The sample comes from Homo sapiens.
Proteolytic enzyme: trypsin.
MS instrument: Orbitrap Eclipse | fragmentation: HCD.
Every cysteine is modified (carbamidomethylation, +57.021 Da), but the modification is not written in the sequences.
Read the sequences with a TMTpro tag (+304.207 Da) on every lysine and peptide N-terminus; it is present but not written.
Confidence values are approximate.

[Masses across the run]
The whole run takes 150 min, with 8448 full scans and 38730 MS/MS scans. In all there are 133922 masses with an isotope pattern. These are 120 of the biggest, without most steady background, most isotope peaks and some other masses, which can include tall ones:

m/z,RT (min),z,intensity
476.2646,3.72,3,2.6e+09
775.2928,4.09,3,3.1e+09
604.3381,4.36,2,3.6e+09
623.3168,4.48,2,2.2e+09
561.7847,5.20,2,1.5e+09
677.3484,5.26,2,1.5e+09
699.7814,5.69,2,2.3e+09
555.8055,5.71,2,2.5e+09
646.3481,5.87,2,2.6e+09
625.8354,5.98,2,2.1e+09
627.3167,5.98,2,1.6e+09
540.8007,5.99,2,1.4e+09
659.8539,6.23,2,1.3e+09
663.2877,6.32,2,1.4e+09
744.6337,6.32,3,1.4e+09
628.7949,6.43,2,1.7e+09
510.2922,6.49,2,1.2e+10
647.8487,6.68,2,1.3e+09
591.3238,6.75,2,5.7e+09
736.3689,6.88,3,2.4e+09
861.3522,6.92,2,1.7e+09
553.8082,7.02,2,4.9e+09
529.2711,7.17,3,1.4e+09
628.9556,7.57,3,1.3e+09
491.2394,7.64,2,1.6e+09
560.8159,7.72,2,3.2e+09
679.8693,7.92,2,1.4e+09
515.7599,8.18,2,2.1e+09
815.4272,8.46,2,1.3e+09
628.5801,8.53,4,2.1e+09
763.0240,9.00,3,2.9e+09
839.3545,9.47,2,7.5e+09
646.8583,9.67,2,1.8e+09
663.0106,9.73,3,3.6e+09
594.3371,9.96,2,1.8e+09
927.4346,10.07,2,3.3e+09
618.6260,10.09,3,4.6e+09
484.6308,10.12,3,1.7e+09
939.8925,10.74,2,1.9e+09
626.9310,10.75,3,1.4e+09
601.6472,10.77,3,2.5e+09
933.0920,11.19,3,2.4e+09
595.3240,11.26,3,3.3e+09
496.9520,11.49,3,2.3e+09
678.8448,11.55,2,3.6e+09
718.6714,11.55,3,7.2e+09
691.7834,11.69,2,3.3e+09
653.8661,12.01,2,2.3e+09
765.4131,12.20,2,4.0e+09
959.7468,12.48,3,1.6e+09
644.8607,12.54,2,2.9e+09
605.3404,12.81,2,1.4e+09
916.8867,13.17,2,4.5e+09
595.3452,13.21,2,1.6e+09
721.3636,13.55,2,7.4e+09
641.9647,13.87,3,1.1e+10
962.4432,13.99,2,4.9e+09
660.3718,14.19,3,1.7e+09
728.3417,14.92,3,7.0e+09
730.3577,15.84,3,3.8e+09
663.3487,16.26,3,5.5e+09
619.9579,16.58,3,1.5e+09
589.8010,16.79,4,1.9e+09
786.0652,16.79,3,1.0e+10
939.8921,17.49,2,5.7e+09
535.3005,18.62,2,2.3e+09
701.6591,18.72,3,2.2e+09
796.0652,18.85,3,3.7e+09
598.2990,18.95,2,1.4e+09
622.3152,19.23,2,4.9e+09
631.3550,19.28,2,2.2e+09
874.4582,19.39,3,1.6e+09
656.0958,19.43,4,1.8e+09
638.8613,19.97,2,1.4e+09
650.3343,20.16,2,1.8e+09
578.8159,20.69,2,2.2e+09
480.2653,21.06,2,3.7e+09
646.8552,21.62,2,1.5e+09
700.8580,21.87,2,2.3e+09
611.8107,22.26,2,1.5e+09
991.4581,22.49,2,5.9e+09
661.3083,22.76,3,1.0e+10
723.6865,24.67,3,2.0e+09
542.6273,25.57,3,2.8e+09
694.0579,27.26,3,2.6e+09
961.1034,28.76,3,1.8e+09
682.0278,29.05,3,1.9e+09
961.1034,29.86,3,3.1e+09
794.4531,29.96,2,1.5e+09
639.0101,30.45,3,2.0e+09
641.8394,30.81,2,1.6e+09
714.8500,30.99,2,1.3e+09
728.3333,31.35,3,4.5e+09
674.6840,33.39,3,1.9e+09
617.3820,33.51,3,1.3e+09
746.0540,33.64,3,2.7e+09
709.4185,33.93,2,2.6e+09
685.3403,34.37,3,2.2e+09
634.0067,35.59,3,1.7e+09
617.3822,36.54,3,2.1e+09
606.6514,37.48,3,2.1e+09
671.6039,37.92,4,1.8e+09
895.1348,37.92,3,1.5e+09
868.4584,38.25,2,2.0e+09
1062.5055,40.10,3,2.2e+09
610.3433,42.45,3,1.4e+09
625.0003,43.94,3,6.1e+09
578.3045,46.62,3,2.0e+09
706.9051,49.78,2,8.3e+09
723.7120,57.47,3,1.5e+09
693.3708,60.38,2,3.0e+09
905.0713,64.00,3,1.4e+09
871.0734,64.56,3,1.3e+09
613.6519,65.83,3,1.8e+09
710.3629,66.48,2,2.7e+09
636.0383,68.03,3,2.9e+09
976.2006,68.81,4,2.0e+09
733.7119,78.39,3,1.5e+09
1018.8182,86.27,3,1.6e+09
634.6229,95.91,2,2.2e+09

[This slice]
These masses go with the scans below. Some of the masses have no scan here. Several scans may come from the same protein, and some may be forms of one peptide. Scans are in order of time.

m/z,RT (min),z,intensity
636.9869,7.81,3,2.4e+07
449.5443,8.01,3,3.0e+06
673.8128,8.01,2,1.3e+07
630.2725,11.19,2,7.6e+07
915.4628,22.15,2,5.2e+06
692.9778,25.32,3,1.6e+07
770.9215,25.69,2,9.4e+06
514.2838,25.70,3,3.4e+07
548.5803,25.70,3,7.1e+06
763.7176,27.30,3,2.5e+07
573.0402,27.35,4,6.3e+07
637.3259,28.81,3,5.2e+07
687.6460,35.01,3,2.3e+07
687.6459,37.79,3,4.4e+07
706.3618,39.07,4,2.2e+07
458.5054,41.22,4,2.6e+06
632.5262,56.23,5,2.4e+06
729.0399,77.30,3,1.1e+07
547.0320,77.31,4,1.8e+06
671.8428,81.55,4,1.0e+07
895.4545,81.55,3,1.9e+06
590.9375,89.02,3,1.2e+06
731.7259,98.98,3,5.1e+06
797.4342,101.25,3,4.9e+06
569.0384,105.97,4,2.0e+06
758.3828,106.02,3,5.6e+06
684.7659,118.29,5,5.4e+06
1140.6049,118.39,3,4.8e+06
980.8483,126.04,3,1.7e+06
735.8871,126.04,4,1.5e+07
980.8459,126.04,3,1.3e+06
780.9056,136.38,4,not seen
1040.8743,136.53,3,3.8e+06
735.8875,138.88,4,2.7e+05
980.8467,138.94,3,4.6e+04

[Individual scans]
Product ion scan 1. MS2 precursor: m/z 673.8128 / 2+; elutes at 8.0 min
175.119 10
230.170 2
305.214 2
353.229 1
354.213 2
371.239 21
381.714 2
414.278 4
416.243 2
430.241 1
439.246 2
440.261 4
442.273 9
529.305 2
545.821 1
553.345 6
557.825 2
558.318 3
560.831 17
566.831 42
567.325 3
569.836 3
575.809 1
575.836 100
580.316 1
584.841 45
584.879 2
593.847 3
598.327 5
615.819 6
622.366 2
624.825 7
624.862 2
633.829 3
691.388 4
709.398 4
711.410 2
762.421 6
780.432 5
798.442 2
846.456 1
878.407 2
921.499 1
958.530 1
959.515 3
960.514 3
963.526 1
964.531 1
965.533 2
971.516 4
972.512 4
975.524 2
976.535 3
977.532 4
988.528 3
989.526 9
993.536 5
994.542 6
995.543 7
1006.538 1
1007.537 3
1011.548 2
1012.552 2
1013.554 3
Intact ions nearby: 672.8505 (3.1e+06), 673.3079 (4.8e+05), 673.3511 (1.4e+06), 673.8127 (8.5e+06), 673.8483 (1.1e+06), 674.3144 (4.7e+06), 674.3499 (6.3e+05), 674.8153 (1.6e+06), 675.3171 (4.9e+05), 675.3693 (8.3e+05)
Matched peaks: {"y1+": 175.119, "cleaved tag": 305.214, "y3-H2O+": 353.229, "y3-NH3+": 354.213, "y3+": 371.239, "a1+": 414.278, "y4-H3PO4+": 440.261, "b1+": 442.273, "b2+": 529.305, "y5-H3PO4+": 553.345, "b3-H3PO4+": 598.327, "parent-H3PO4++": 624.825, "b4-H3PO4+": 711.410, "b5-H3PO4+": 878.407}
Best hit: HSS[Phospho]IS[Phospho]PVR, highly likely
Protein: Cyclin-dependent kinase 12 (CDK12, Q9NYV4)

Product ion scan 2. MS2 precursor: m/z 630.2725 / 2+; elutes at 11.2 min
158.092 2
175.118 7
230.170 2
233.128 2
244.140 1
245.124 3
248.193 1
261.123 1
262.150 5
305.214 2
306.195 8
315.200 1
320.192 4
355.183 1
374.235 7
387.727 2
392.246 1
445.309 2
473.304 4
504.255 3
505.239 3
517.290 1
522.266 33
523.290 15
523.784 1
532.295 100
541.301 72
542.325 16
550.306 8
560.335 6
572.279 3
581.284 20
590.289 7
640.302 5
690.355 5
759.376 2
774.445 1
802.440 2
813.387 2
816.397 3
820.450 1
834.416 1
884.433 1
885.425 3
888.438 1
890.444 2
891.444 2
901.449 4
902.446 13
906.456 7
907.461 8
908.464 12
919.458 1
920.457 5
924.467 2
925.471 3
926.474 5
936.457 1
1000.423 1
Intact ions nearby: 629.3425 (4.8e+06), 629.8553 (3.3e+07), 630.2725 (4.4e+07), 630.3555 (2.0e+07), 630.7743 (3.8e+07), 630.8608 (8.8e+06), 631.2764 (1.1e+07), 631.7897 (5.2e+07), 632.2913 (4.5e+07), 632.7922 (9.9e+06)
Matched peaks: {"y1-NH3+": 158.092, "y1+": 175.118, "y2-H2O+": 244.140, "y2-NH3+": 245.124, "y2+": 262.150, "cleaved tag": 305.214, "b2-H3PO4+": 473.304, "y4-H2O+": 504.255, "y4-NH3+": 505.239, "y4+": 522.266, "parent-H3PO4++": 581.284, "b3-H3PO4+": 640.302, "y6-H3PO4+": 690.355}
Best hit: S[Phospho]VS[Phospho]PYSR, almost certain
Protein: Cyclin-dependent kinase 12 (CDK12, Q9NYV4)

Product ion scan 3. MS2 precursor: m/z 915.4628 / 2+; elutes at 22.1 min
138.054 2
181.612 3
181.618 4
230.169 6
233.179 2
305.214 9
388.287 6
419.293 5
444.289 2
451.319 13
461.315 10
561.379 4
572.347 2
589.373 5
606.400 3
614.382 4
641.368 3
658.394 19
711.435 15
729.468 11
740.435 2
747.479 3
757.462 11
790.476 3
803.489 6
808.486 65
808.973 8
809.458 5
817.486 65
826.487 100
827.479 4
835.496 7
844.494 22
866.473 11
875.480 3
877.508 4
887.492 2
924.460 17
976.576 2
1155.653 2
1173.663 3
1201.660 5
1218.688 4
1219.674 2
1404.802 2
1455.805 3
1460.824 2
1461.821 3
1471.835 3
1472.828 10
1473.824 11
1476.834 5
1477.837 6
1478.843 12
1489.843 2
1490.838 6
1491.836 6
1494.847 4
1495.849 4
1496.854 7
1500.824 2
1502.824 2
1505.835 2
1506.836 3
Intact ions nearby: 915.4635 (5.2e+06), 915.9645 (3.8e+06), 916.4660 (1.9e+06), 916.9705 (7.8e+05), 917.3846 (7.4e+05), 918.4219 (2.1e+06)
Matched peaks: {"cleaved tag": 305.214, "y1+": 451.319, "b1+": 461.315, "a2+": 561.379, "b2-NH3+": 572.347, "b2+": 589.373, "y2+": 614.382, "b3-H3PO4+": 658.394, "y3+": 711.435, "b4-H3PO4+": 757.462, "y4-H2O+": 790.476, "y4+": 808.486, "parent-H3PO4++": 866.473, "y5-H3PO4+": 877.508, "b5-H3PO4+": 924.460, "y6-H3PO4+": 976.576}
Best hit: RQS[Phospho]VS[Phospho]PPYK, almost certain
Protein: Cyclin-dependent kinase 12 (CDK12, Q9NYV4)

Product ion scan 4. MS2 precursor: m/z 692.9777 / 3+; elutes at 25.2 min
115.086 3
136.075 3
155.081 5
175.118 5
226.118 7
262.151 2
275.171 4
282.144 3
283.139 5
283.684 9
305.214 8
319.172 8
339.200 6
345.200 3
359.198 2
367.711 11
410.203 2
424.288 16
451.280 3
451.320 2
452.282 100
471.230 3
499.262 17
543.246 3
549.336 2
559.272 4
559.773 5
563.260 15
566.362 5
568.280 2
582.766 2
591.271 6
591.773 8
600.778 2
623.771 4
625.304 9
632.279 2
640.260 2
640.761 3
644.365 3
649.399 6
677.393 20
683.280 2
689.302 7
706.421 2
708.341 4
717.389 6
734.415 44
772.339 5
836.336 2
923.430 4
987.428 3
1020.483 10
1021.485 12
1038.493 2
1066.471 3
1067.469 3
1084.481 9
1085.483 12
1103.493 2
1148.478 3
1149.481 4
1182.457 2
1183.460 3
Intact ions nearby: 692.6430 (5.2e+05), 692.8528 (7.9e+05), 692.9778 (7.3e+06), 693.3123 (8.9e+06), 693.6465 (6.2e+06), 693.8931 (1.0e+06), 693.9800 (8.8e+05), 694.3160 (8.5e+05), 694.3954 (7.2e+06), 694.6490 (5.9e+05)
Matched peaks: {"int. GP": 155.081, "y1+": 175.118, "int. PQ": 226.118, "y2+": 262.151, "int. PPS": 282.144, "int. PQG": 283.139, "cleaved tag": 305.214, "y3+": 319.172, "int. PPSQ": 410.203, "a1+": 424.288, "b1+": 452.282, "y5-CH4SO+": 499.262, "b2+": 549.336, "y5+": 563.260, "y6-H3PO4+": 632.279, "a3+": 649.399, "b3+": 677.393, "y7-H3PO4+": 689.302, "a4+": 706.421, "b4-NH3+": 717.389, "b4+": 734.415, "y8-H3PO4+": 836.336, "y11-H3PO4+": 1148.478, "y11-H3PO4+ isotope": 1149.481, "y11-CH4SO+": 1182.457, "y11-CH4SO+ isotope": 1183.460}
Best hit: FPQGPPSQM[Oxidation]GS[Phospho]PM[Oxidation]GSR, almost certain
Protein: Paraspeckle component 1 (PSPC1, Q8WXF1)

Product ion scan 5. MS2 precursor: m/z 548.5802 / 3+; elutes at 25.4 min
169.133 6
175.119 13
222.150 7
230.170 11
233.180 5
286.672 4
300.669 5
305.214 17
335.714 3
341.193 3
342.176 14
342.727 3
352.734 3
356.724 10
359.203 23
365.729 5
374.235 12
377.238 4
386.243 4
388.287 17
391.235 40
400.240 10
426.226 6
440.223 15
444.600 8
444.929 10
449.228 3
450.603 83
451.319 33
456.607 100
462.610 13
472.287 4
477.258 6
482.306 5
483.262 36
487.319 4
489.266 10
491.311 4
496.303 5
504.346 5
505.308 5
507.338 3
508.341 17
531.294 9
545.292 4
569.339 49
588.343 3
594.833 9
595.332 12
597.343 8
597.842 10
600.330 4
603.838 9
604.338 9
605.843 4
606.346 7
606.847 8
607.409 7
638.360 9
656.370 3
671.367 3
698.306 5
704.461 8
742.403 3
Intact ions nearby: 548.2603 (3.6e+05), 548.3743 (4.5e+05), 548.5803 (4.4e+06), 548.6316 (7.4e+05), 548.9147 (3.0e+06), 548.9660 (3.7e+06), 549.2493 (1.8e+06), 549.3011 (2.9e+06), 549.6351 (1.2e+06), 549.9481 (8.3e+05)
Matched peaks: {"y1+": 175.119, "cleaved tag": 305.214, "y3-H2O+": 341.193, "y3-NH3+": 342.176, "y3+": 359.203, "y4+": 472.287, "b2-H3PO4+": 487.319, "y5+": 569.339, "y6-H3PO4+": 638.360}
Best hit: S[Phospho]LS[Phospho]RS[Phospho]PLPSR, almost certain
Protein: Cyclin-dependent kinase 12 (CDK12, Q9NYV4)

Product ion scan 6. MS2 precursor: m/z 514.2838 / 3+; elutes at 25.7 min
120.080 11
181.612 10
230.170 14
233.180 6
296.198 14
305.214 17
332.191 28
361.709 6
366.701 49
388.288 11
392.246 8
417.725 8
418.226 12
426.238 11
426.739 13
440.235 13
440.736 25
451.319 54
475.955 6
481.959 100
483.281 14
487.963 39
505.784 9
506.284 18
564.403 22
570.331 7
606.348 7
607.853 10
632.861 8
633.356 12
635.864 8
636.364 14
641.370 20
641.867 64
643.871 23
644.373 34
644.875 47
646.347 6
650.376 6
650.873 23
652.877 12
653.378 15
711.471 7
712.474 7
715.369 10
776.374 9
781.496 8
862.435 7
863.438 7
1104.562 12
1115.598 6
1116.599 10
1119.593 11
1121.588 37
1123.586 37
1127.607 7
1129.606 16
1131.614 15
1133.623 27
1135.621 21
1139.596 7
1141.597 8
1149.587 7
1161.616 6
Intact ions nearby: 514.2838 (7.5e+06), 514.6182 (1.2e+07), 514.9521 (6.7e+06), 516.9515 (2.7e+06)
Matched peaks: {"F immonium": 120.080, "cleaved tag": 305.214, "b3++": 332.191, "b4-H3PO4++": 366.701, "b1+": 392.246, "b5-H3PO4++": 440.235, "y1+": 451.319, "y2+": 564.403, "b3-NH3+": 646.347, "y3+": 711.471, "y6+": 1149.587}
Best hit: SRDS[Phospho]FLK, almost certain
Protein: Large ribosomal subunit protein eL21 (RPL21, P46778) (or a close relative)

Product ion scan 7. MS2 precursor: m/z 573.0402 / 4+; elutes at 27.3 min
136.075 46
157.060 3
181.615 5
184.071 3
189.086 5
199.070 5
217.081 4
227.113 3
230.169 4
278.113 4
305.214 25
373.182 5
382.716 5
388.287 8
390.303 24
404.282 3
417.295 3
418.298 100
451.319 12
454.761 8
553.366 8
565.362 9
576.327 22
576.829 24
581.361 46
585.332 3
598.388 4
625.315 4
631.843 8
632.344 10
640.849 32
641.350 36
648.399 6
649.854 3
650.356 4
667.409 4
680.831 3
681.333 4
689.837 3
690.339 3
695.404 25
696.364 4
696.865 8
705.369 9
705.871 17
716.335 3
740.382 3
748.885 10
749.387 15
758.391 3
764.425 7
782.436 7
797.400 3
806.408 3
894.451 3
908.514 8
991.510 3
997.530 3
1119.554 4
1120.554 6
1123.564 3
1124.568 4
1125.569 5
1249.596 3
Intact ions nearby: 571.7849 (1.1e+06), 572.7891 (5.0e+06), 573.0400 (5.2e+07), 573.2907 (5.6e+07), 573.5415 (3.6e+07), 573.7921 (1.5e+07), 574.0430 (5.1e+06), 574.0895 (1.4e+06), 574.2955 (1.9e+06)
Matched peaks: {"Y immonium": 136.075, "int. SE-CO": 189.086, "int. SE-H2O": 199.070, "int. SE": 217.081, "int. YN": 278.113, "cleaved tag": 305.214, "int. ESR": 373.182, "a1+": 390.303, "b1+": 418.298, "y1+": 451.319, "y5-H3PO4++": 454.761, "a2+": 553.366, "y2+": 565.362, "y7-H3PO4++": 576.327, "y7-H3PO4++ isotope": 576.829, "b2+": 581.361, "y7++": 625.315, "y8-H3PO4++": 640.849, "y8-H3PO4++ isotope": 641.350, "y3-H3PO4+": 648.399, "a3+": 667.409, "y8-H2O++": 680.831, "y8-H2O++ isotope": 681.333, "y8++": 689.837, "y8++ isotope": 690.339, "b3+": 695.404, "y9-H3PO4++": 705.369, "y10-H3PO4++": 748.885, "y10-H3PO4++ isotope": 749.387, "b4-H2O+": 764.425, "b4+": 782.436, "b5-NH3+": 894.451, "y5-H3PO4+": 908.514}
Best hit: LYNSEESRPYT[Phospho]NK, highly likely
Protein: Cyclin-dependent kinase 12 (CDK12, Q9NYV4)

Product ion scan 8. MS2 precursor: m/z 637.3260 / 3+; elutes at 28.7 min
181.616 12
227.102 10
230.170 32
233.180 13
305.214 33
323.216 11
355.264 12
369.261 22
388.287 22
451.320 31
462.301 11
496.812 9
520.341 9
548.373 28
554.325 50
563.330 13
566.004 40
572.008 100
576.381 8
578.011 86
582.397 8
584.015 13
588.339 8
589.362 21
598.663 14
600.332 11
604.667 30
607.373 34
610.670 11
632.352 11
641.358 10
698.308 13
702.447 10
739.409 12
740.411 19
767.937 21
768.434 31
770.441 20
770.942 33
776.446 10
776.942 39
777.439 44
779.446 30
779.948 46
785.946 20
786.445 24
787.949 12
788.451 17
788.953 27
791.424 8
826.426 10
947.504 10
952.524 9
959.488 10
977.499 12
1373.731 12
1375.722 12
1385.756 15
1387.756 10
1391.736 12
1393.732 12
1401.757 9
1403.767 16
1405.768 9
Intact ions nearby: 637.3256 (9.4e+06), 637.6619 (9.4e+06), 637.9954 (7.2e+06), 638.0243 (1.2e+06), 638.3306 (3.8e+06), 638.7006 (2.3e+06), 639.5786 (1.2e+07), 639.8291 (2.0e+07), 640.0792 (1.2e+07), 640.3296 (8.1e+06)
Matched peaks: {"cleaved tag": 305.214, "b1++": 369.261, "y1+": 451.320, "b2++": 462.301, "b3-H3PO4++": 496.812, "y2-H3PO4+": 520.341, "b4-H3PO4++": 554.325, "parent-H3PO4+++": 604.667, "y3-H3PO4+": 607.373}
Best hit: KWS[Phospho]DSS[Phospho]K, more likely than not; else KWS[Phospho]DS[Phospho]SK, less likely
Too few site-determining ions to place the modification firmly.
Protein: Cyclin-dependent kinase 12 (CDK12, Q9NYV4)

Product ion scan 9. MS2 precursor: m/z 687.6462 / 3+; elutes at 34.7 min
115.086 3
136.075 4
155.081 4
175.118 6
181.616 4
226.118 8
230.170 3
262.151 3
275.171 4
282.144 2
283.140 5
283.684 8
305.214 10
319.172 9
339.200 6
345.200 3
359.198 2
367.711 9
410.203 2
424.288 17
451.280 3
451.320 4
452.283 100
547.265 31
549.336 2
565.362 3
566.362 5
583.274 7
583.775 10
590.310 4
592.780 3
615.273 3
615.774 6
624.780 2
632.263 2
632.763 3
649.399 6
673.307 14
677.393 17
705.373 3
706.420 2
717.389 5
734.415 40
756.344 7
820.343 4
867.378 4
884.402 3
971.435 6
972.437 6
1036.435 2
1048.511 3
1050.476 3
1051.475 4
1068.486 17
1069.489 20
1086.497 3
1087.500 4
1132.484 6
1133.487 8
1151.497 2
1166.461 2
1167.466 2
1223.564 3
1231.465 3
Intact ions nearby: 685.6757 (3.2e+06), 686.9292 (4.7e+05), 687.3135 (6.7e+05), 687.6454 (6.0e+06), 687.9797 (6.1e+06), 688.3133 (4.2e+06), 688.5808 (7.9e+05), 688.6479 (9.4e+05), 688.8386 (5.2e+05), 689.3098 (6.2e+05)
Against scan 4, this peptide measures about 15.99 Da lighter. Recurring here: scan 4's b1+, b2+, b3+, b4+, y1+, y2+ and y3+. Shifted by that mass: that scan's y5+ to 547.265.
Matched peaks: {"int. GP": 155.081, "y1+": 175.118, "int. PQ": 226.118, "y2+": 262.151, "int. PPS": 282.144, "int. PQG": 283.140, "cleaved tag": 305.214, "y3+": 319.172, "int. PPSQ": 410.203, "a1+": 424.288, "b1+": 452.283, "y5+": 547.265, "b2+": 549.336, "y12-H3PO4++": 615.273, "a3+": 649.399, "y7-H3PO4+": 673.307, "b3+": 677.393, "a4+": 706.420, "b4-NH3+": 717.389, "b4+": 734.415, "y15-H3PO4++": 756.344, "y8-H3PO4+": 820.343, "y11-H3PO4+": 1132.484, "y11-H3PO4+ isotope": 1133.487, "y11-CH4SO+": 1166.461, "y11-CH4SO+ isotope": 1167.466}
Best hit: FPQGPPSQM[Oxidation]GS[Phospho]PMGSR, almost certain
Protein: Paraspeckle component 1 (PSPC1, Q8WXF1)

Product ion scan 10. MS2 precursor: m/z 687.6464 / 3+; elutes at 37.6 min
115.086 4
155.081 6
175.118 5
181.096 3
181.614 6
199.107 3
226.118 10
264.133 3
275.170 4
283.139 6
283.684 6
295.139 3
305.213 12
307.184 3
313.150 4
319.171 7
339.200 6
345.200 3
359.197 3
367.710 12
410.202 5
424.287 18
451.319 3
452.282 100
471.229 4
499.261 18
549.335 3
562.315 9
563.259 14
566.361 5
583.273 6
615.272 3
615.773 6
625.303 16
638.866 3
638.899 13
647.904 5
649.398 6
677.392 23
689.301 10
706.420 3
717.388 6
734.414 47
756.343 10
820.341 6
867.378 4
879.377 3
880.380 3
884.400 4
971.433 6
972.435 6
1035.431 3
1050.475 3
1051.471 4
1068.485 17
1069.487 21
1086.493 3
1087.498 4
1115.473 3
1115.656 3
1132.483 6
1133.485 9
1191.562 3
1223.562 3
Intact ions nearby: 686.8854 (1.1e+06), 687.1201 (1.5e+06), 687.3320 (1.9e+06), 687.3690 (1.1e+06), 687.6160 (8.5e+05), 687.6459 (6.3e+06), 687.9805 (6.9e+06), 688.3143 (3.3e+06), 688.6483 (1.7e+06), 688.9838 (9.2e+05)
The same precursor as scan 9, but 3 min later. A modification may sit on another residue here, which would move the fragments between the two sites. Recurring here: that scan's b1+, b2+, b3+, b4+, y1+ and y3+.
Matched peaks: {"int. GP": 155.081, "y1+": 175.118, "int. PQ": 226.118, "int. PQG": 283.139, "int. PSQ-H2O": 295.139, "cleaved tag": 305.213, "int. PSQ": 313.150, "y3+": 319.171, "int. PPSQ": 410.202, "a1+": 424.287, "b1+": 452.282, "y5-CH4SO+": 499.261, "b2+": 549.335, "y5+": 563.259, "y12-H3PO4++": 615.272, "a3+": 649.398, "b3+": 677.392, "y7-H3PO4+": 689.301, "a4+": 706.420, "b4-NH3+": 717.388, "b4+": 734.414, "y15-H3PO4++": 756.343, "y8-H3PO4+": 820.341, "y10-H3PO4+": 1035.431, "y11-H3PO4+": 1132.483}
Best hit: FPQGPPSQMGS[Phospho]PM[Oxidation]GSR, almost certain
Protein: Paraspeckle component 1 (PSPC1, Q8WXF1)

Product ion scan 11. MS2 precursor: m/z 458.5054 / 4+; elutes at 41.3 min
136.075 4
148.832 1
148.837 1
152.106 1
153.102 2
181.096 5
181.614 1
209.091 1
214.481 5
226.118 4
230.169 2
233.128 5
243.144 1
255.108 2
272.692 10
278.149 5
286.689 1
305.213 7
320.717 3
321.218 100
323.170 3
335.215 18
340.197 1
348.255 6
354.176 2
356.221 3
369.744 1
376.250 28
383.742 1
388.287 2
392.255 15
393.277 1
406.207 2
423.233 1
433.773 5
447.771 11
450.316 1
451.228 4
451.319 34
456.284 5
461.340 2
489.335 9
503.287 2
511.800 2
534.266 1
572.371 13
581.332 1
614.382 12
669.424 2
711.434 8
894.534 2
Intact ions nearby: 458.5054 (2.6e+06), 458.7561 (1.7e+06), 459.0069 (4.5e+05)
Matched peaks: {"Y immonium": 136.075, "cleaved tag": 305.213, "int. PPQ": 323.170, "a1+": 348.255, "int. PQQ": 354.176, "y3++": 356.221, "b1+": 376.250, "int. PPQQ": 451.228, "y1+": 451.319, "a2+": 461.340, "b2+": 489.335, "b3-H3PO4+": 572.371, "y7++": 581.332, "y2+": 614.382, "b4-H3PO4+": 669.424, "y3+": 711.434, "b6-H3PO4+": 894.534}
Best hit: AIT[Phospho]PPQQPYK, almost certain
Protein: Cyclin-dependent kinase 12 (CDK12, Q9NYV4)

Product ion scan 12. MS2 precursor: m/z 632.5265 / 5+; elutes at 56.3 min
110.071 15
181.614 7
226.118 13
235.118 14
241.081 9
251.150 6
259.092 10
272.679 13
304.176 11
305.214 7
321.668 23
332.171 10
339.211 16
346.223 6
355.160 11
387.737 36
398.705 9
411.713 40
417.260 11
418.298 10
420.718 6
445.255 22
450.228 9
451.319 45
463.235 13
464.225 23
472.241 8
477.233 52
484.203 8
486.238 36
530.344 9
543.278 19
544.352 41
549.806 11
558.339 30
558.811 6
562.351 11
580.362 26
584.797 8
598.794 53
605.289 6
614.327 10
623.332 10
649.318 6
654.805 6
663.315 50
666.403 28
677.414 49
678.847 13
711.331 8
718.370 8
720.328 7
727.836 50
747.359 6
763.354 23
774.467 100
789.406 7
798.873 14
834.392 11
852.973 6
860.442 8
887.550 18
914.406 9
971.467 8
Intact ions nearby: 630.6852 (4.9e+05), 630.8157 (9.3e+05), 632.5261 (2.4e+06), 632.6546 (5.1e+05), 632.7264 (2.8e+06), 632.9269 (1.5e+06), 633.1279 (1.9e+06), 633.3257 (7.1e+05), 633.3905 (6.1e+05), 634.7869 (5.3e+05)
Matched peaks: {"H immonium": 110.071, "int. PQ": 226.118, "int. PH": 235.118, "int. EE-H2O": 241.081, "int. HI": 251.150, "int. EE": 259.092, "b2-H3PO4++": 272.679, "cleaved tag": 305.214, "b2++": 321.668, "int. PPH": 332.171, "y3++": 339.211, "int. PQE": 355.160, "y4++": 387.737, "b4-H2O++": 411.713, "b4++": 420.718, "int. PPHI": 445.255, "y1+": 451.319, "b5-H2O++": 477.233, "int. PQEE": 484.203, "b5++": 486.238, "b2-H3PO4+": 544.352, "b7-H3PO4++": 549.806, "int. PPHIL": 558.339, "y2-H2O+": 562.351, "y2+": 580.362, "b7++": 598.794, "a2+": 614.327, "b8-NH3++": 654.805, "b8++": 663.315, "y9++": 666.403, "y3+": 677.414, "b9-H3PO4++": 678.847, "b16+++": 720.328, "b9++": 727.836, "b10++": 763.354, "y4+": 774.467, "b11++": 798.873, "b12++": 834.392, "y13++": 852.973, "y5+": 887.550, "b13++": 914.406, "b5+": 971.467}
Best hit: RT[Phospho]PTMPQEEAAACPPHILPPEK, almost certain
Protein: Cyclin-dependent kinase 12 (CDK12, Q9NYV4)

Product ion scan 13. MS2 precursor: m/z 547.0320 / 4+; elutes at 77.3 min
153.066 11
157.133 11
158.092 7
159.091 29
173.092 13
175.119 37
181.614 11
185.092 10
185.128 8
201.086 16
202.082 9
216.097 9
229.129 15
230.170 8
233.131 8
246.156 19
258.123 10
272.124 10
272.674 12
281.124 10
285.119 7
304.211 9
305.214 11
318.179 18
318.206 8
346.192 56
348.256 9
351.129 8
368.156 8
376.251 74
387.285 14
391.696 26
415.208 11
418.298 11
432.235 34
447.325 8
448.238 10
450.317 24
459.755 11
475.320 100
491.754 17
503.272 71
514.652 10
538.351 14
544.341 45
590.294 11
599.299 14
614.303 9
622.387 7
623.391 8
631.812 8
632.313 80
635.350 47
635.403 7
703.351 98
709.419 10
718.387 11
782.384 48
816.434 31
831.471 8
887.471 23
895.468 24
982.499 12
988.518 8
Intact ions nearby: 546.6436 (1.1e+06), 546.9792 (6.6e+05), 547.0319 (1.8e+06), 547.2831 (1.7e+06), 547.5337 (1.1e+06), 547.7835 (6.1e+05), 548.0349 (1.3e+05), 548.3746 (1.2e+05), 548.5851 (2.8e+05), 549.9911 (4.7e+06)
Matched peaks: {"int. AI-CO": 157.133, "y1-NH3+": 158.092, "W immonium": 159.091, "int. TA": 173.092, "y1+": 175.119, "int. AI": 185.128, "int. AE": 201.086, "int. SN": 202.082, "int. NT": 216.097, "y2-NH3+": 229.129, "y2+": 246.156, "int. AW": 258.123, "int. AEA": 272.124, "cleaved tag": 305.214, "a1+": 348.256, "b1+": 376.251, "y3-NH3+": 415.208, "y3+": 432.235, "a2+": 447.325, "b2+": 475.320, "y4+": 503.272, "y5-H2O+": 614.303, "y5+": 632.313, "b3+": 635.350, "y6+": 703.351, "b4-CH4SO+": 718.387, "b4+": 782.384, "y7+": 816.434, "b5-CH4SO+": 831.471, "y8+": 887.471, "b5+": 895.468, "b6+": 982.499, "y9+": 988.518}
Best hit: AVCM[Oxidation]LSNTTAIAEAWAR, almost certain
Protein: Tubulin alpha-1B chain (TUBA1B, P68363) (or a close relative)

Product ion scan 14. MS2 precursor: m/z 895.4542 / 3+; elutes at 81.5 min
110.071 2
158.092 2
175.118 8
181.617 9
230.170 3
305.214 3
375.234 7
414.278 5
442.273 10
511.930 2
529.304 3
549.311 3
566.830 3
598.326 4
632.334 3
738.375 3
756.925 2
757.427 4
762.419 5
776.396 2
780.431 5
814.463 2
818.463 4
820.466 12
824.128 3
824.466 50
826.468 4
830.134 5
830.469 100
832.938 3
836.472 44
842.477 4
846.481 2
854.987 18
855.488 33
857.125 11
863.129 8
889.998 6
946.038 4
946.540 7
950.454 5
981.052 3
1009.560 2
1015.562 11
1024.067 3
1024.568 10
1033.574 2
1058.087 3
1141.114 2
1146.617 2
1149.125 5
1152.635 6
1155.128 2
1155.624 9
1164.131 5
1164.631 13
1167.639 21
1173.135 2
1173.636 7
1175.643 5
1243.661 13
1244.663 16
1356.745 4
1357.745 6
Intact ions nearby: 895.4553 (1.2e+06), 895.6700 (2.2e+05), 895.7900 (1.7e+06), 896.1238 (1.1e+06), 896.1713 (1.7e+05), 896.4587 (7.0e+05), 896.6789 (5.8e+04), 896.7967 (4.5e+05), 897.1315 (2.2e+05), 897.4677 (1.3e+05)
Relative to scan 1, this peptide measures about 1337.73 Da heavier. Recurring here: that scan's b1+, b2+ and y1+.
Matched peaks: {"H immonium": 110.071, "y1-NH3+": 158.092, "y1+": 175.118, "cleaved tag": 305.214, "y3+": 375.234, "a1+": 414.278, "b1+": 442.273, "b2+": 529.304, "b3-H3PO4+": 598.326, "y6+": 632.334, "y14++": 756.925, "y16-NH3++": 846.481, "y16++": 854.987, "y16++ isotope": 855.488, "y18-H3PO4++": 946.038, "y18-H3PO4++ isotope": 946.540, "y11+": 1146.617, "y12+": 1243.661, "y12+ isotope": 1244.663, "y13+": 1356.745, "y13+ isotope": 1357.745}
Best hit: HSS[Phospho]IS[Phospho]PVRLPLNSSLGAELSR, highly likely
Protein: Cyclin-dependent kinase 12 (CDK12, Q9NYV4)

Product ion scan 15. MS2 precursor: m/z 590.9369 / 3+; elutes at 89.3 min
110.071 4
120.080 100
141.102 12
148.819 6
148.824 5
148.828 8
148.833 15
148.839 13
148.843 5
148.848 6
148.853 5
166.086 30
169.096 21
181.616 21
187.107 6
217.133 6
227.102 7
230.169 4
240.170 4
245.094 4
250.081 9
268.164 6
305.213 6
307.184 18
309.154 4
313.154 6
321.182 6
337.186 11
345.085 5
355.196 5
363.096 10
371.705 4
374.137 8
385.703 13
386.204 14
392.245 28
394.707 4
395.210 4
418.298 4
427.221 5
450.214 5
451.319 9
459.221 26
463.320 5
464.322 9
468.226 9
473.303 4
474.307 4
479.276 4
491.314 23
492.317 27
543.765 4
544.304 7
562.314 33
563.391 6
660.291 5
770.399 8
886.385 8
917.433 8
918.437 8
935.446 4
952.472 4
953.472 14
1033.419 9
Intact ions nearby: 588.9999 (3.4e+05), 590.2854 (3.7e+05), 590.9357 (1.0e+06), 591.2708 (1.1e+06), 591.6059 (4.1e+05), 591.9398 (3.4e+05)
Matched peaks: no assignments
Best hit: no reliable match

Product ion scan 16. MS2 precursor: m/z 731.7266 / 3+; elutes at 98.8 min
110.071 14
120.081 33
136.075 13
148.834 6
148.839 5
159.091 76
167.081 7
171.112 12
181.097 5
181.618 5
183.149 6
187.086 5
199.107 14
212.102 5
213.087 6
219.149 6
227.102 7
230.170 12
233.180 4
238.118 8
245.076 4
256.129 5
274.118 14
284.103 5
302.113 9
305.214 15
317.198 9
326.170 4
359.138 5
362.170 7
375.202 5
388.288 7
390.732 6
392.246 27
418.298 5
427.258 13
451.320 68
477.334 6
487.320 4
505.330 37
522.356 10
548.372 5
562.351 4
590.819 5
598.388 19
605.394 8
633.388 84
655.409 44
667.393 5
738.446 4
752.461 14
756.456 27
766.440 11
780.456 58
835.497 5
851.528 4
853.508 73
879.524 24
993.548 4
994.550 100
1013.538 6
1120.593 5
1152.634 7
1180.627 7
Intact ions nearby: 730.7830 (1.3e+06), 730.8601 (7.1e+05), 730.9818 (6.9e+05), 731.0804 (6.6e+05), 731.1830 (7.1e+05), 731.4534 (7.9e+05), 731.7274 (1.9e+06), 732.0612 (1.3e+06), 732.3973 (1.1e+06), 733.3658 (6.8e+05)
Matched peaks: {"F immonium": 120.081, "W immonium": 159.091, "int. PT-CO": 171.112, "int. PT-H2O": 181.097, "int. PT": 199.107, "int. PTG-H2O": 238.118, "int. PTG": 256.129, "int. DW-CO": 274.118, "int. DW": 302.113, "cleaved tag": 305.214, "int. CPT": 359.138, "int. FVD": 362.170, "int. QFV": 375.202, "b1+": 392.246, "y5++": 427.258, "y1+": 451.320, "a2+": 477.334, "b2-H2O+": 487.320, "b2+": 505.330, "y2+": 598.388, "a3+": 605.394, "b3+": 633.388, "y3+": 655.409, "y4-H2O+": 738.446, "a4+": 752.461, "y4+": 756.456, "b4+": 780.456, "y5-H2O+": 835.497, "a5+": 851.528, "y5+": 853.508, "b5+": 879.524, "b6+": 994.550, "y6+": 1013.538, "a7+": 1152.634, "b7+": 1180.627}
Best hit: SIQFVDWCPTGFK, almost certain
Protein: Tubulin alpha-1B chain (TUBA1B, P68363) (or a close relative)

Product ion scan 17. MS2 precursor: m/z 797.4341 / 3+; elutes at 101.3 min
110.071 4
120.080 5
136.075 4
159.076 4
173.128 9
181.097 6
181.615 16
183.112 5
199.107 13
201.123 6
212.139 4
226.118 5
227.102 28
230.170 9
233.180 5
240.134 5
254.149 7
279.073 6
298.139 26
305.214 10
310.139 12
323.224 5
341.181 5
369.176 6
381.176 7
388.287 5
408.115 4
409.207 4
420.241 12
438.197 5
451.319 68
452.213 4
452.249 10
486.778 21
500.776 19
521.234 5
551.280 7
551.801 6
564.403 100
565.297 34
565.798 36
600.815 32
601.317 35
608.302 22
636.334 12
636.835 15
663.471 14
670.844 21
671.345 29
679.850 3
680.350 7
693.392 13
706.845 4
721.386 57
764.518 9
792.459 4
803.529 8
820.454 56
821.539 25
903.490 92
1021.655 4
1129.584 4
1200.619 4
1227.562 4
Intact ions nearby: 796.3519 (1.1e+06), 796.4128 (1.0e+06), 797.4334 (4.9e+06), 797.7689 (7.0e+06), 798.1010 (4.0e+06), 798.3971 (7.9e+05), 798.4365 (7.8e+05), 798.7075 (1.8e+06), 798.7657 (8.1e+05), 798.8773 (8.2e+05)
Matched peaks: {"int. AS": 159.076, "int. SL-CO": 173.128, "int. SL-H2O": 183.112, "int. PE-CO": 199.107, "int. SL": 201.123, "int. PE": 227.102, "int. T[Phospho]P": 279.073, "int. PEA": 298.139, "cleaved tag": 305.214, "int. PEAA": 369.176, "int. T[Phospho]PE": 408.115, "b1+": 420.241, "y1+": 451.319, "b2+": 551.280, "y2+": 564.403, "b3+": 608.302, "y3+": 663.471, "a4+": 693.392, "b4+": 721.386, "y4+": 764.518, "a5+": 792.459, "y5-H2O+": 803.529, "b5+": 820.454, "y5+": 821.539, "b6-H3PO4+": 903.490, "y7+": 1021.655, "b8-H3PO4+": 1129.584, "b9-H3PO4+": 1200.619, "b8+": 1227.562}
Best hit: DMGLVT[Phospho]PEAASLGTVIK, almost certain
Protein: Cyclin-dependent kinase 12 (CDK12, Q9NYV4)

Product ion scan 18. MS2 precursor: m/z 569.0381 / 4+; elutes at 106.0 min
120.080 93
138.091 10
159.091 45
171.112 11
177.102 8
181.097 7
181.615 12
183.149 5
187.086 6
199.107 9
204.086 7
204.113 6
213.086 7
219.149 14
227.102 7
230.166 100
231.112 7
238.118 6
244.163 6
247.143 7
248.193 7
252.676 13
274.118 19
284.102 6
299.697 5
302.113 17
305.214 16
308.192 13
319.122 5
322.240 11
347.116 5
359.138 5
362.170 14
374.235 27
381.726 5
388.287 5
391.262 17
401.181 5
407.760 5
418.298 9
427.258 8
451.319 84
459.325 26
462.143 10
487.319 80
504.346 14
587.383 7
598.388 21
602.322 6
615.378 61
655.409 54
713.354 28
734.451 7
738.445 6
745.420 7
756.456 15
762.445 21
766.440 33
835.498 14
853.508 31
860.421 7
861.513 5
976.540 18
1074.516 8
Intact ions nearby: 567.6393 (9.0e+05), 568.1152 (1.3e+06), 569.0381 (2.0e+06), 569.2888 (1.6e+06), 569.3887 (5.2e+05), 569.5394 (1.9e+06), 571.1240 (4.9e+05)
Relative to scan 16, the neutral mass is about 79.97 Da heavier. Recurring here: that scan's y1+, y2+, y3+, y4+, y5+ and y5++. Shifted by that mass: scan 16's b3+ to 713.354, b4+ to 860.421, b6+ to 1074.516.
Matched peaks: {"F immonium": 120.080, "W immonium": 159.091, "int. PT-CO": 171.112, "int. PT-H2O": 181.097, "int. PT": 199.107, "int. FV-CO": 219.149, "int. FV": 247.143, "int. DW-CO": 274.118, "y2++": 299.697, "int. DW": 302.113, "cleaved tag": 305.214, "int. WC-CO": 319.122, "int. WC": 347.116, "int. CPT": 359.138, "int. FVD": 362.170, "int. VDW": 401.181, "y5++": 427.258, "y1+": 451.319, "int. DWC": 462.143, "b2-H3PO4+": 487.319, "y2+": 598.388, "b3-H3PO4+": 615.378, "y3+": 655.409, "b3+": 713.354, "y4-H2O+": 738.445, "y4+": 756.456, "b4-H3PO4+": 762.445, "y5-H2O+": 835.498, "y5+": 853.508, "b4+": 860.421, "b5-H3PO4+": 861.513, "b6-H3PO4+": 976.540, "b6+": 1074.516}
Best hit: S[Phospho]IQFVDWCPTGFK, almost certain
Protein: Tubulin alpha-1B chain (TUBA1B, P68363) (or a close relative)

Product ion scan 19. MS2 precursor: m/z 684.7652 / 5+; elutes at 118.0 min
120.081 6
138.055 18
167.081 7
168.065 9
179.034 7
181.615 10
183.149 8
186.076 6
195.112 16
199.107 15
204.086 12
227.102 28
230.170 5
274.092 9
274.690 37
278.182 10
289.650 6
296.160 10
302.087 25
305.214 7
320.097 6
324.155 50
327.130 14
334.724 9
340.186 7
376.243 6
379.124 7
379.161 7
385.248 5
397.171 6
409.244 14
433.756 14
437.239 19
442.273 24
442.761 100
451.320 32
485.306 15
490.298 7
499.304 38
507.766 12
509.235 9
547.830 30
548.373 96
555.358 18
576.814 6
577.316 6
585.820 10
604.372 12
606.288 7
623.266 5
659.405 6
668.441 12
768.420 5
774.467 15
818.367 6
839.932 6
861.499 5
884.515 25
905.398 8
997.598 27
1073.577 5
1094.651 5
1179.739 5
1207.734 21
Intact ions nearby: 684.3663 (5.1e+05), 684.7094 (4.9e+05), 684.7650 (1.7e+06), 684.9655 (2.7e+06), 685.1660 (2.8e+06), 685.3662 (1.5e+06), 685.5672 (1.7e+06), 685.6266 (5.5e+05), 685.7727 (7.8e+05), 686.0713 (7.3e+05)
Matched peaks: {"int. PP": 195.112, "int. PE-CO": 199.107, "int. PE": 227.102, "y2++": 274.690, "b2++": 278.182, "cleaved tag": 305.214, "int. PPE": 324.155, "int. PGGD": 327.130, "b3++": 334.724, "int. PEL": 340.186, "b4-H2O++": 376.243, "b4++": 385.248, "int. PPDS": 397.171, "b5-H2O++": 433.756, "int. LPPE": 437.239, "b1+": 442.273, "b5++": 442.761, "y1+": 451.320, "b6-H2O++": 490.298, "b6++": 499.304, "b7++": 547.830, "y2+": 548.373, "b2+": 555.358, "y8-H2O++": 576.814, "y8-H2O++ isotope": 577.316, "y8++": 585.820, "b8++": 604.372, "int. PPDSPE": 623.266, "y3-H2O+": 659.405, "b3+": 668.441, "y4+": 774.467, "y14-H3PO4++": 839.932, "y5+": 861.499, "b5+": 884.515, "b6+": 997.598, "y7+": 1073.577, "b7+": 1094.651, "a8+": 1179.739, "b8+": 1207.734}
Best hit: HLLTDLPLPPELPGGDLS[Phospho]PPDSPEPK, almost certain
Protein: Cyclin-dependent kinase 12 (CDK12, Q9NYV4)

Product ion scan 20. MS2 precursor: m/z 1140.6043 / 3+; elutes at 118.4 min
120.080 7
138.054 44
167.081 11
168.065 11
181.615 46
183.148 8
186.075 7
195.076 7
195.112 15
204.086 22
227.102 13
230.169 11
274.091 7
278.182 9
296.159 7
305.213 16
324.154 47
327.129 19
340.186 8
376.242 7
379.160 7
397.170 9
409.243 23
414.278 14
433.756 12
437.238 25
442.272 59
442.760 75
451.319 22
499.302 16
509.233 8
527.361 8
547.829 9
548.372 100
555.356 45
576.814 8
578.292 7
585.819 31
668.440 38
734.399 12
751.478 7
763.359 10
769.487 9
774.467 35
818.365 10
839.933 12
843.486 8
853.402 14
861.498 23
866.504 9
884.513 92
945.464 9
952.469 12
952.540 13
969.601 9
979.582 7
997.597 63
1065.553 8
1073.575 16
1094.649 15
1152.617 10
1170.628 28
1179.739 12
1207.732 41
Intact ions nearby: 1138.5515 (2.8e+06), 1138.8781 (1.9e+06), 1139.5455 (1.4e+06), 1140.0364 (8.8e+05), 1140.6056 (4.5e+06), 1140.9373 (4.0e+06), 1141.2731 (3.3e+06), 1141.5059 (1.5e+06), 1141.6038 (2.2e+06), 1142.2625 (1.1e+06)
The same neutral mass as scan 19, in a different charge state and at about the same time. Shared peaks include that scan's b7++, b8+, y1+, y2+, y4+, y5+, y7+ and y8++.
Matched peaks: {"int. PP": 195.112, "int. PE": 227.102, "b2++": 278.182, "cleaved tag": 305.213, "int. PPE": 324.154, "int. PGGD": 327.129, "int. PEL": 340.186, "b4-H2O++": 376.242, "int. PPDS": 397.170, "a1+": 414.278, "b5-H2O++": 433.756, "int. LPPE": 437.238, "b1+": 442.272, "b5++": 442.760, "y1+": 451.319, "b6++": 499.302, "a2+": 527.361, "b7++": 547.829, "y2+": 548.372, "b2+": 555.356, "y8-H2O++": 576.814, "y8++": 585.819, "b3+": 668.440, "b4-H2O+": 751.478, "b4+": 769.487, "y4+": 774.467, "y14-H3PO4++": 839.933, "y5-H2O+": 843.486, "y5+": 861.498, "b5-H2O+": 866.504, "b5+": 884.513, "y15++": 945.464, "a6+": 969.601, "b6-H2O+": 979.582, "b6+": 997.597, "y7+": 1073.575, "b7+": 1094.649, "y8-H2O+": 1152.617, "y8+": 1170.628, "a8+": 1179.739, "b8+": 1207.732}
Best hit: HLLTDLPLPPELPGGDLS[Phospho]PPDSPEPK, almost certain
Protein: Cyclin-dependent kinase 12 (CDK12, Q9NYV4)

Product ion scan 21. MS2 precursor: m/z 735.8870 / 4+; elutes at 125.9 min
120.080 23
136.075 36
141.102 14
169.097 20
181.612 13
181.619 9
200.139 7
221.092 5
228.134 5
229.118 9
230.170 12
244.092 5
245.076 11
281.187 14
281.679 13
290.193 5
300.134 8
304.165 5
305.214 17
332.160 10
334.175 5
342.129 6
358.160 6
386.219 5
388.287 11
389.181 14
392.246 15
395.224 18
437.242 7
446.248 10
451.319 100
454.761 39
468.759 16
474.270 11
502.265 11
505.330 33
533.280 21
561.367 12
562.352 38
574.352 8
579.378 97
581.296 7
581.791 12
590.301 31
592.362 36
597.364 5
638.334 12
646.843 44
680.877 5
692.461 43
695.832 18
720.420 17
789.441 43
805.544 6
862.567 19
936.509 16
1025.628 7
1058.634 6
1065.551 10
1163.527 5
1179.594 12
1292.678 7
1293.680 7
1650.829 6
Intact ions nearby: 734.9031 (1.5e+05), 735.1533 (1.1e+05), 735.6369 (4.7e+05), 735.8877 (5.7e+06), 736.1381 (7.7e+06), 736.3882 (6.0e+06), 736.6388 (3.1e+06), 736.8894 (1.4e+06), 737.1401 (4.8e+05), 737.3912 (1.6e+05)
Matched peaks: {"F immonium": 120.080, "Y immonium": 136.075, "int. PA-CO": 141.102, "int. PA": 169.097, "int. NL-CO": 200.139, "int. YG": 221.092, "int. NL": 228.134, "int. LD": 229.118, "int. EN": 244.092, "int. DE": 245.076, "y2-NH3++": 281.679, "y2++": 290.193, "cleaved tag": 305.214, "int. PAY": 332.160, "int. YGL": 334.175, "int. DEP": 342.129, "int. LDE": 358.160, "int. PAYG": 389.181, "b1+": 392.246, "y1+": 451.319, "int. PAYGL": 502.265, "b2+": 505.330, "y2-H2O+": 561.367, "y2-NH3+": 562.352, "b3-H2O+": 574.352, "y2+": 579.378, "b3+": 592.362, "y8++": 597.364, "y3+": 692.461, "b4+": 720.420, "b5-H3PO4+": 789.441, "y4+": 805.544, "y5+": 862.567, "b6-H3PO4+": 936.509, "y6+": 1025.628, "b7-H3PO4+": 1065.551, "b7+": 1163.527, "b8-H3PO4+": 1179.594, "b9-H3PO4+": 1292.678, "b9-H3PO4+ isotope": 1293.680}
Best hit: SLSQS[Phospho]FENLLDEPAYGLIQK, almost certain
Protein: Isoform 2 of TBC1 domain family member 15 (TBC1D15, Q8TC07-2) (or a close relative)

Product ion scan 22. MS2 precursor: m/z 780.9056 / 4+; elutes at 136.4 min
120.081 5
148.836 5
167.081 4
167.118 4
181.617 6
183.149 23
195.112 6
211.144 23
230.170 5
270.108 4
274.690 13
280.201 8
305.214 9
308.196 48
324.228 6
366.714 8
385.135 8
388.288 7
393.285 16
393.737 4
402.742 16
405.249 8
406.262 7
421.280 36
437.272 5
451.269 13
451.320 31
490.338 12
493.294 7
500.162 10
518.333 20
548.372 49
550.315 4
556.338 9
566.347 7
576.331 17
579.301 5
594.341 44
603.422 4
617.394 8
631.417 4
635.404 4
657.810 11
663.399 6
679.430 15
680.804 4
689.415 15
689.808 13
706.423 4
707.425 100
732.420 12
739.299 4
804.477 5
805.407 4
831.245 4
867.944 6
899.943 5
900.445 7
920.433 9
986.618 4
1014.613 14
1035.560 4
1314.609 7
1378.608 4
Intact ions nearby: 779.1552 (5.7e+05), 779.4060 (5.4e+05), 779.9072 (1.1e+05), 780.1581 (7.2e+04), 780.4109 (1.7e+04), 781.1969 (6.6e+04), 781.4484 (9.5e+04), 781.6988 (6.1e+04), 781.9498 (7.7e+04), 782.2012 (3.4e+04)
Matched peaks: {"int. PP-CO": 167.118, "int. LP-CO": 183.149, "int. PP": 195.112, "int. LP": 211.144, "int. PGD": 270.108, "y2++": 274.690, "cleaved tag": 305.214, "int. LPP": 308.196, "int. LPL": 324.228, "y4-H3PO4++": 366.714, "int. PGDD": 385.135, "int. PPLP": 405.249, "b1+": 406.262, "int. LPPL": 421.280, "y1+": 451.320, "b2+": 493.294, "int. PGDDD": 500.162, "int. PPLPL": 518.333, "y2+": 548.372, "a3+": 566.347, "b3-H2O+": 576.331, "b3+": 594.341, "y3-H3PO4+": 617.394, "int. PLPPLL": 631.417, "a4+": 679.430, "b4-H2O+": 689.415, "y10-H3PO4++": 689.808, "b4+": 707.425, "y4-H3PO4+": 732.420, "b5+": 804.477, "y14-H3PO4++": 899.943, "y14-H3PO4++ isotope": 900.445, "a7+": 986.618, "b7+": 1014.613, "y10-H3PO4+": 1378.608}
Best hit: TSTLPPLPLPPLLPGDDDM[Oxidation]DS[Phospho]PK, almost certain
Protein: Cyclin-dependent kinase 12 (CDK12, Q9NYV4)

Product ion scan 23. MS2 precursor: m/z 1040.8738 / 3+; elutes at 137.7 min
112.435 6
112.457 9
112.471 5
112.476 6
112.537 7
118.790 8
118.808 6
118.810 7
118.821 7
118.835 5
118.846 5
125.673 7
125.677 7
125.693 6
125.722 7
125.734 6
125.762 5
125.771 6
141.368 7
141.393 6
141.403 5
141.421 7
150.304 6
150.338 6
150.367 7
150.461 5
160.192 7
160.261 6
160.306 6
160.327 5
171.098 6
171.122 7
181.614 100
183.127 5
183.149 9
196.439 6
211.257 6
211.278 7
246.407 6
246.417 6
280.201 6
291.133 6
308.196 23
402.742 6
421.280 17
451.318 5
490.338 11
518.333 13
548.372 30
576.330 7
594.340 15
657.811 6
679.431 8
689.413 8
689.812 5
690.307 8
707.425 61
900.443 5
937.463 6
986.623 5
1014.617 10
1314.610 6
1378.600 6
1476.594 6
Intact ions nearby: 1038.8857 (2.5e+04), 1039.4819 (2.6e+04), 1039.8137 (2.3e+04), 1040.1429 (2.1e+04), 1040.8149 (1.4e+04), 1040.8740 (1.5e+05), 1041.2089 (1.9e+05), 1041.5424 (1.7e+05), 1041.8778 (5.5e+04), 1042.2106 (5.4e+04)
The same neutral mass as scan 22, in a different charge state. Recurring here: scan 22's b3+, b4+, b7+, y1+ and y2+.
Matched peaks: {"int. LPP": 308.196, "int. LPPL": 421.280, "y1+": 451.318, "int. PPLPL": 518.333, "y2+": 548.372, "b3-H2O+": 576.330, "b3+": 594.340, "a4+": 679.431, "b4-H2O+": 689.413, "y10-H3PO4++": 689.812, "y10-H3PO4++ isotope": 690.307, "b4+": 707.425, "a7+": 986.623, "b7+": 1014.617, "y10-H3PO4+": 1378.600, "y10+": 1476.594}
Best hit: TSTLPPLPLPPLLPGDDDM[Oxidation]DS[Phospho]PK, highly likely
Protein: Cyclin-dependent kinase 12 (CDK12, Q9NYV4)

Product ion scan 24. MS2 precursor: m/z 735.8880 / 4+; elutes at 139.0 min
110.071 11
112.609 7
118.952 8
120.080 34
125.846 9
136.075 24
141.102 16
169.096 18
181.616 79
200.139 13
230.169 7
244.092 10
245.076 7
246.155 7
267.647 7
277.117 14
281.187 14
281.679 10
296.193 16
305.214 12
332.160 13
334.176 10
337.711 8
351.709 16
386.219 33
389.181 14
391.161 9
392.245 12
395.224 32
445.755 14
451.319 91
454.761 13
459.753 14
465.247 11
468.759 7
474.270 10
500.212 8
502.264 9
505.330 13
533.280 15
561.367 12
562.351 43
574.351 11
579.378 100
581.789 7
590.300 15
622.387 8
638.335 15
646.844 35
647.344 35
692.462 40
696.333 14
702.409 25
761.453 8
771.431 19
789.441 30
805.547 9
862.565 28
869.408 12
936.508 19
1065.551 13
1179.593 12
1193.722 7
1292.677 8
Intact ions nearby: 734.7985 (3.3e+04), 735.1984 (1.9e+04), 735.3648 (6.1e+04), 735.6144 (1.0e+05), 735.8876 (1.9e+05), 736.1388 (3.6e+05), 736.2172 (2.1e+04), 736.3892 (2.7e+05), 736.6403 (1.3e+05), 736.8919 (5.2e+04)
The same precursor as scan 21, but 13 min later. A modification may sit on another residue here, which would move the fragments between the two sites. Shared peaks include scan 21's b1+, b2+, y1+, y2+, y3+, y4+ and y5+.
Matched peaks: {"F immonium": 120.080, "Y immonium": 136.075, "int. PA-CO": 141.102, "int. PA": 169.096, "int. EN": 244.092, "int. DE": 245.076, "int. FE": 277.117, "y2-NH3++": 281.679, "cleaved tag": 305.214, "int. PAY": 332.160, "int. YGL": 334.176, "int. PAYG": 389.181, "int. FEN": 391.161, "b1+": 392.245, "y1+": 451.319, "int. PAYGL": 502.264, "b2+": 505.330, "y2-H2O+": 561.367, "y2-NH3+": 562.351, "b3-H3PO4+": 574.351, "y2+": 579.378, "y3+": 692.462, "b4-H3PO4+": 702.409, "b5-H3PO4+": 789.441, "y4+": 805.547, "y5+": 862.565, "b5-H2O+": 869.408, "b6-H3PO4+": 936.508, "b7-H3PO4+": 1065.551, "b8-H3PO4+": 1179.593, "y8+": 1193.722, "b9-H3PO4+": 1292.677}
Best hit: SLS[Phospho]QSFENLLDEPAYGLIQK, almost certain
Protein: Isoform 2 of TBC1 domain family member 15 (TBC1D15, Q8TC07-2) (or a close relative)

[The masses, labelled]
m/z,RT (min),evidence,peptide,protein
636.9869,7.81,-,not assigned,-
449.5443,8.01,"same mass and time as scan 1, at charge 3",HSS[Phospho]IS[Phospho]PVR,CDK12
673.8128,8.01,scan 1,HSS[Phospho]IS[Phospho]PVR,CDK12
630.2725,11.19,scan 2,S[Phospho]VS[Phospho]PYSR,CDK12
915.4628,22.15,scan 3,RQS[Phospho]VS[Phospho]PPYK,CDK12
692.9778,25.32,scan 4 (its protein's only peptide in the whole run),FPQGPPSQM[Oxidation]GS[Phospho]PM[Oxidation]GSR,PSPC1 (rests on one peptide)
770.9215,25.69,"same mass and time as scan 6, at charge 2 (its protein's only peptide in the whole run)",SRDS[Phospho]FLK,RPL21 (or a close relative) (rests on one peptide)
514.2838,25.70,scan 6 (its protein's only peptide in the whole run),SRDS[Phospho]FLK,RPL21 (or a close relative) (rests on one peptide)
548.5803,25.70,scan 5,S[Phospho]LS[Phospho]RS[Phospho]PLPSR,CDK12
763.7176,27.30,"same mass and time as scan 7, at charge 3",LYNSEESRPYT[Phospho]NK,CDK12
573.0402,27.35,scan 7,LYNSEESRPYT[Phospho]NK,CDK12
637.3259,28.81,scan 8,KWS[Phospho]DSS[Phospho]K (site uncertain),CDK12
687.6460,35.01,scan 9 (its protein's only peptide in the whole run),FPQGPPSQM[Oxidation]GS[Phospho]PMGSR,PSPC1 (rests on one peptide)
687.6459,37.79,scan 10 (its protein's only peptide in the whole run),FPQGPPSQMGS[Phospho]PM[Oxidation]GSR,PSPC1 (rests on one peptide)
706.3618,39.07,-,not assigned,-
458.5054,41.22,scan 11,AIT[Phospho]PPQQPYK,CDK12
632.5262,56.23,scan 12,RT[Phospho]PTMPQEEAAACPPHILPPEK,CDK12
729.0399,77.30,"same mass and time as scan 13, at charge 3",AVCM[Oxidation]LSNTTAIAEAWAR,TUBA1B (or a close relative)
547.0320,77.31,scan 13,AVCM[Oxidation]LSNTTAIAEAWAR,TUBA1B (or a close relative)
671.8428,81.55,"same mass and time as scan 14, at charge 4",HSS[Phospho]IS[Phospho]PVRLPLNSSLGAELSR,CDK12
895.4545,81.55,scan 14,HSS[Phospho]IS[Phospho]PVRLPLNSSLGAELSR,CDK12
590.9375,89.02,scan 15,not assigned,-
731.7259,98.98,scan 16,SIQFVDWCPTGFK,TUBA1B (or a close relative)
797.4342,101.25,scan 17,DMGLVT[Phospho]PEAASLGTVIK,CDK12
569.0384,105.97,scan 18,S[Phospho]IQFVDWCPTGFK,TUBA1B (or a close relative)
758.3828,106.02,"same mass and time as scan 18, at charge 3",S[Phospho]IQFVDWCPTGFK,TUBA1B (or a close relative)
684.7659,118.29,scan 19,HLLTDLPLPPELPGGDLS[Phospho]PPDSPEPK,CDK12
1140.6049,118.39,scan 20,HLLTDLPLPPELPGGDLS[Phospho]PPDSPEPK,CDK12
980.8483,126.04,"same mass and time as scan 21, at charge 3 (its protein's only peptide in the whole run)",SLSQS[Phospho]FENLLDEPAYGLIQK,TBC1D15 (or a close relative) (rests on one peptide)
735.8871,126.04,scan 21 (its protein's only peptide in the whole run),SLSQS[Phospho]FENLLDEPAYGLIQK,TBC1D15 (or a close relative) (rests on one peptide)
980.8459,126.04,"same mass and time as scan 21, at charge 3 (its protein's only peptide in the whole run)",SLSQS[Phospho]FENLLDEPAYGLIQK,TBC1D15 (or a close relative) (rests on one peptide)
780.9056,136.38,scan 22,TSTLPPLPLPPLLPGDDDM[Oxidation]DS[Phospho]PK,CDK12
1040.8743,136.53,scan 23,TSTLPPLPLPPLLPGDDDM[Oxidation]DS[Phospho]PK,CDK12
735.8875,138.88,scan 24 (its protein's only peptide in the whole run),SLS[Phospho]QSFENLLDEPAYGLIQK,TBC1D15 (or a close relative) (rests on one peptide)
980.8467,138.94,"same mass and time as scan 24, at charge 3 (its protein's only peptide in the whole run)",SLS[Phospho]QSFENLLDEPAYGLIQK,TBC1D15 (or a close relative) (rests on one peptide)

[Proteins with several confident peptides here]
- Scans 1, 2, 3, 5, 7, 8, 11, 12, 14, 17, 19, 20, 22 and 23: 12 peptides of Cyclin-dependent kinase 12 (CDK12, Q9NYV4). These scans cover residues 52-68, 226-232, 272-280, 301-307, 341-350, 381-401, 624-646, 664-699, 883-895 and 1243-1264 of its 1490 residues.
- Scans 13, 16 and 18: 2 peptides of Tubulin alpha-1B chain (TUBA1B, P68363). These scans cover residues 340-352 and 374-390 of its 451 residues. Each could also come from a close relative.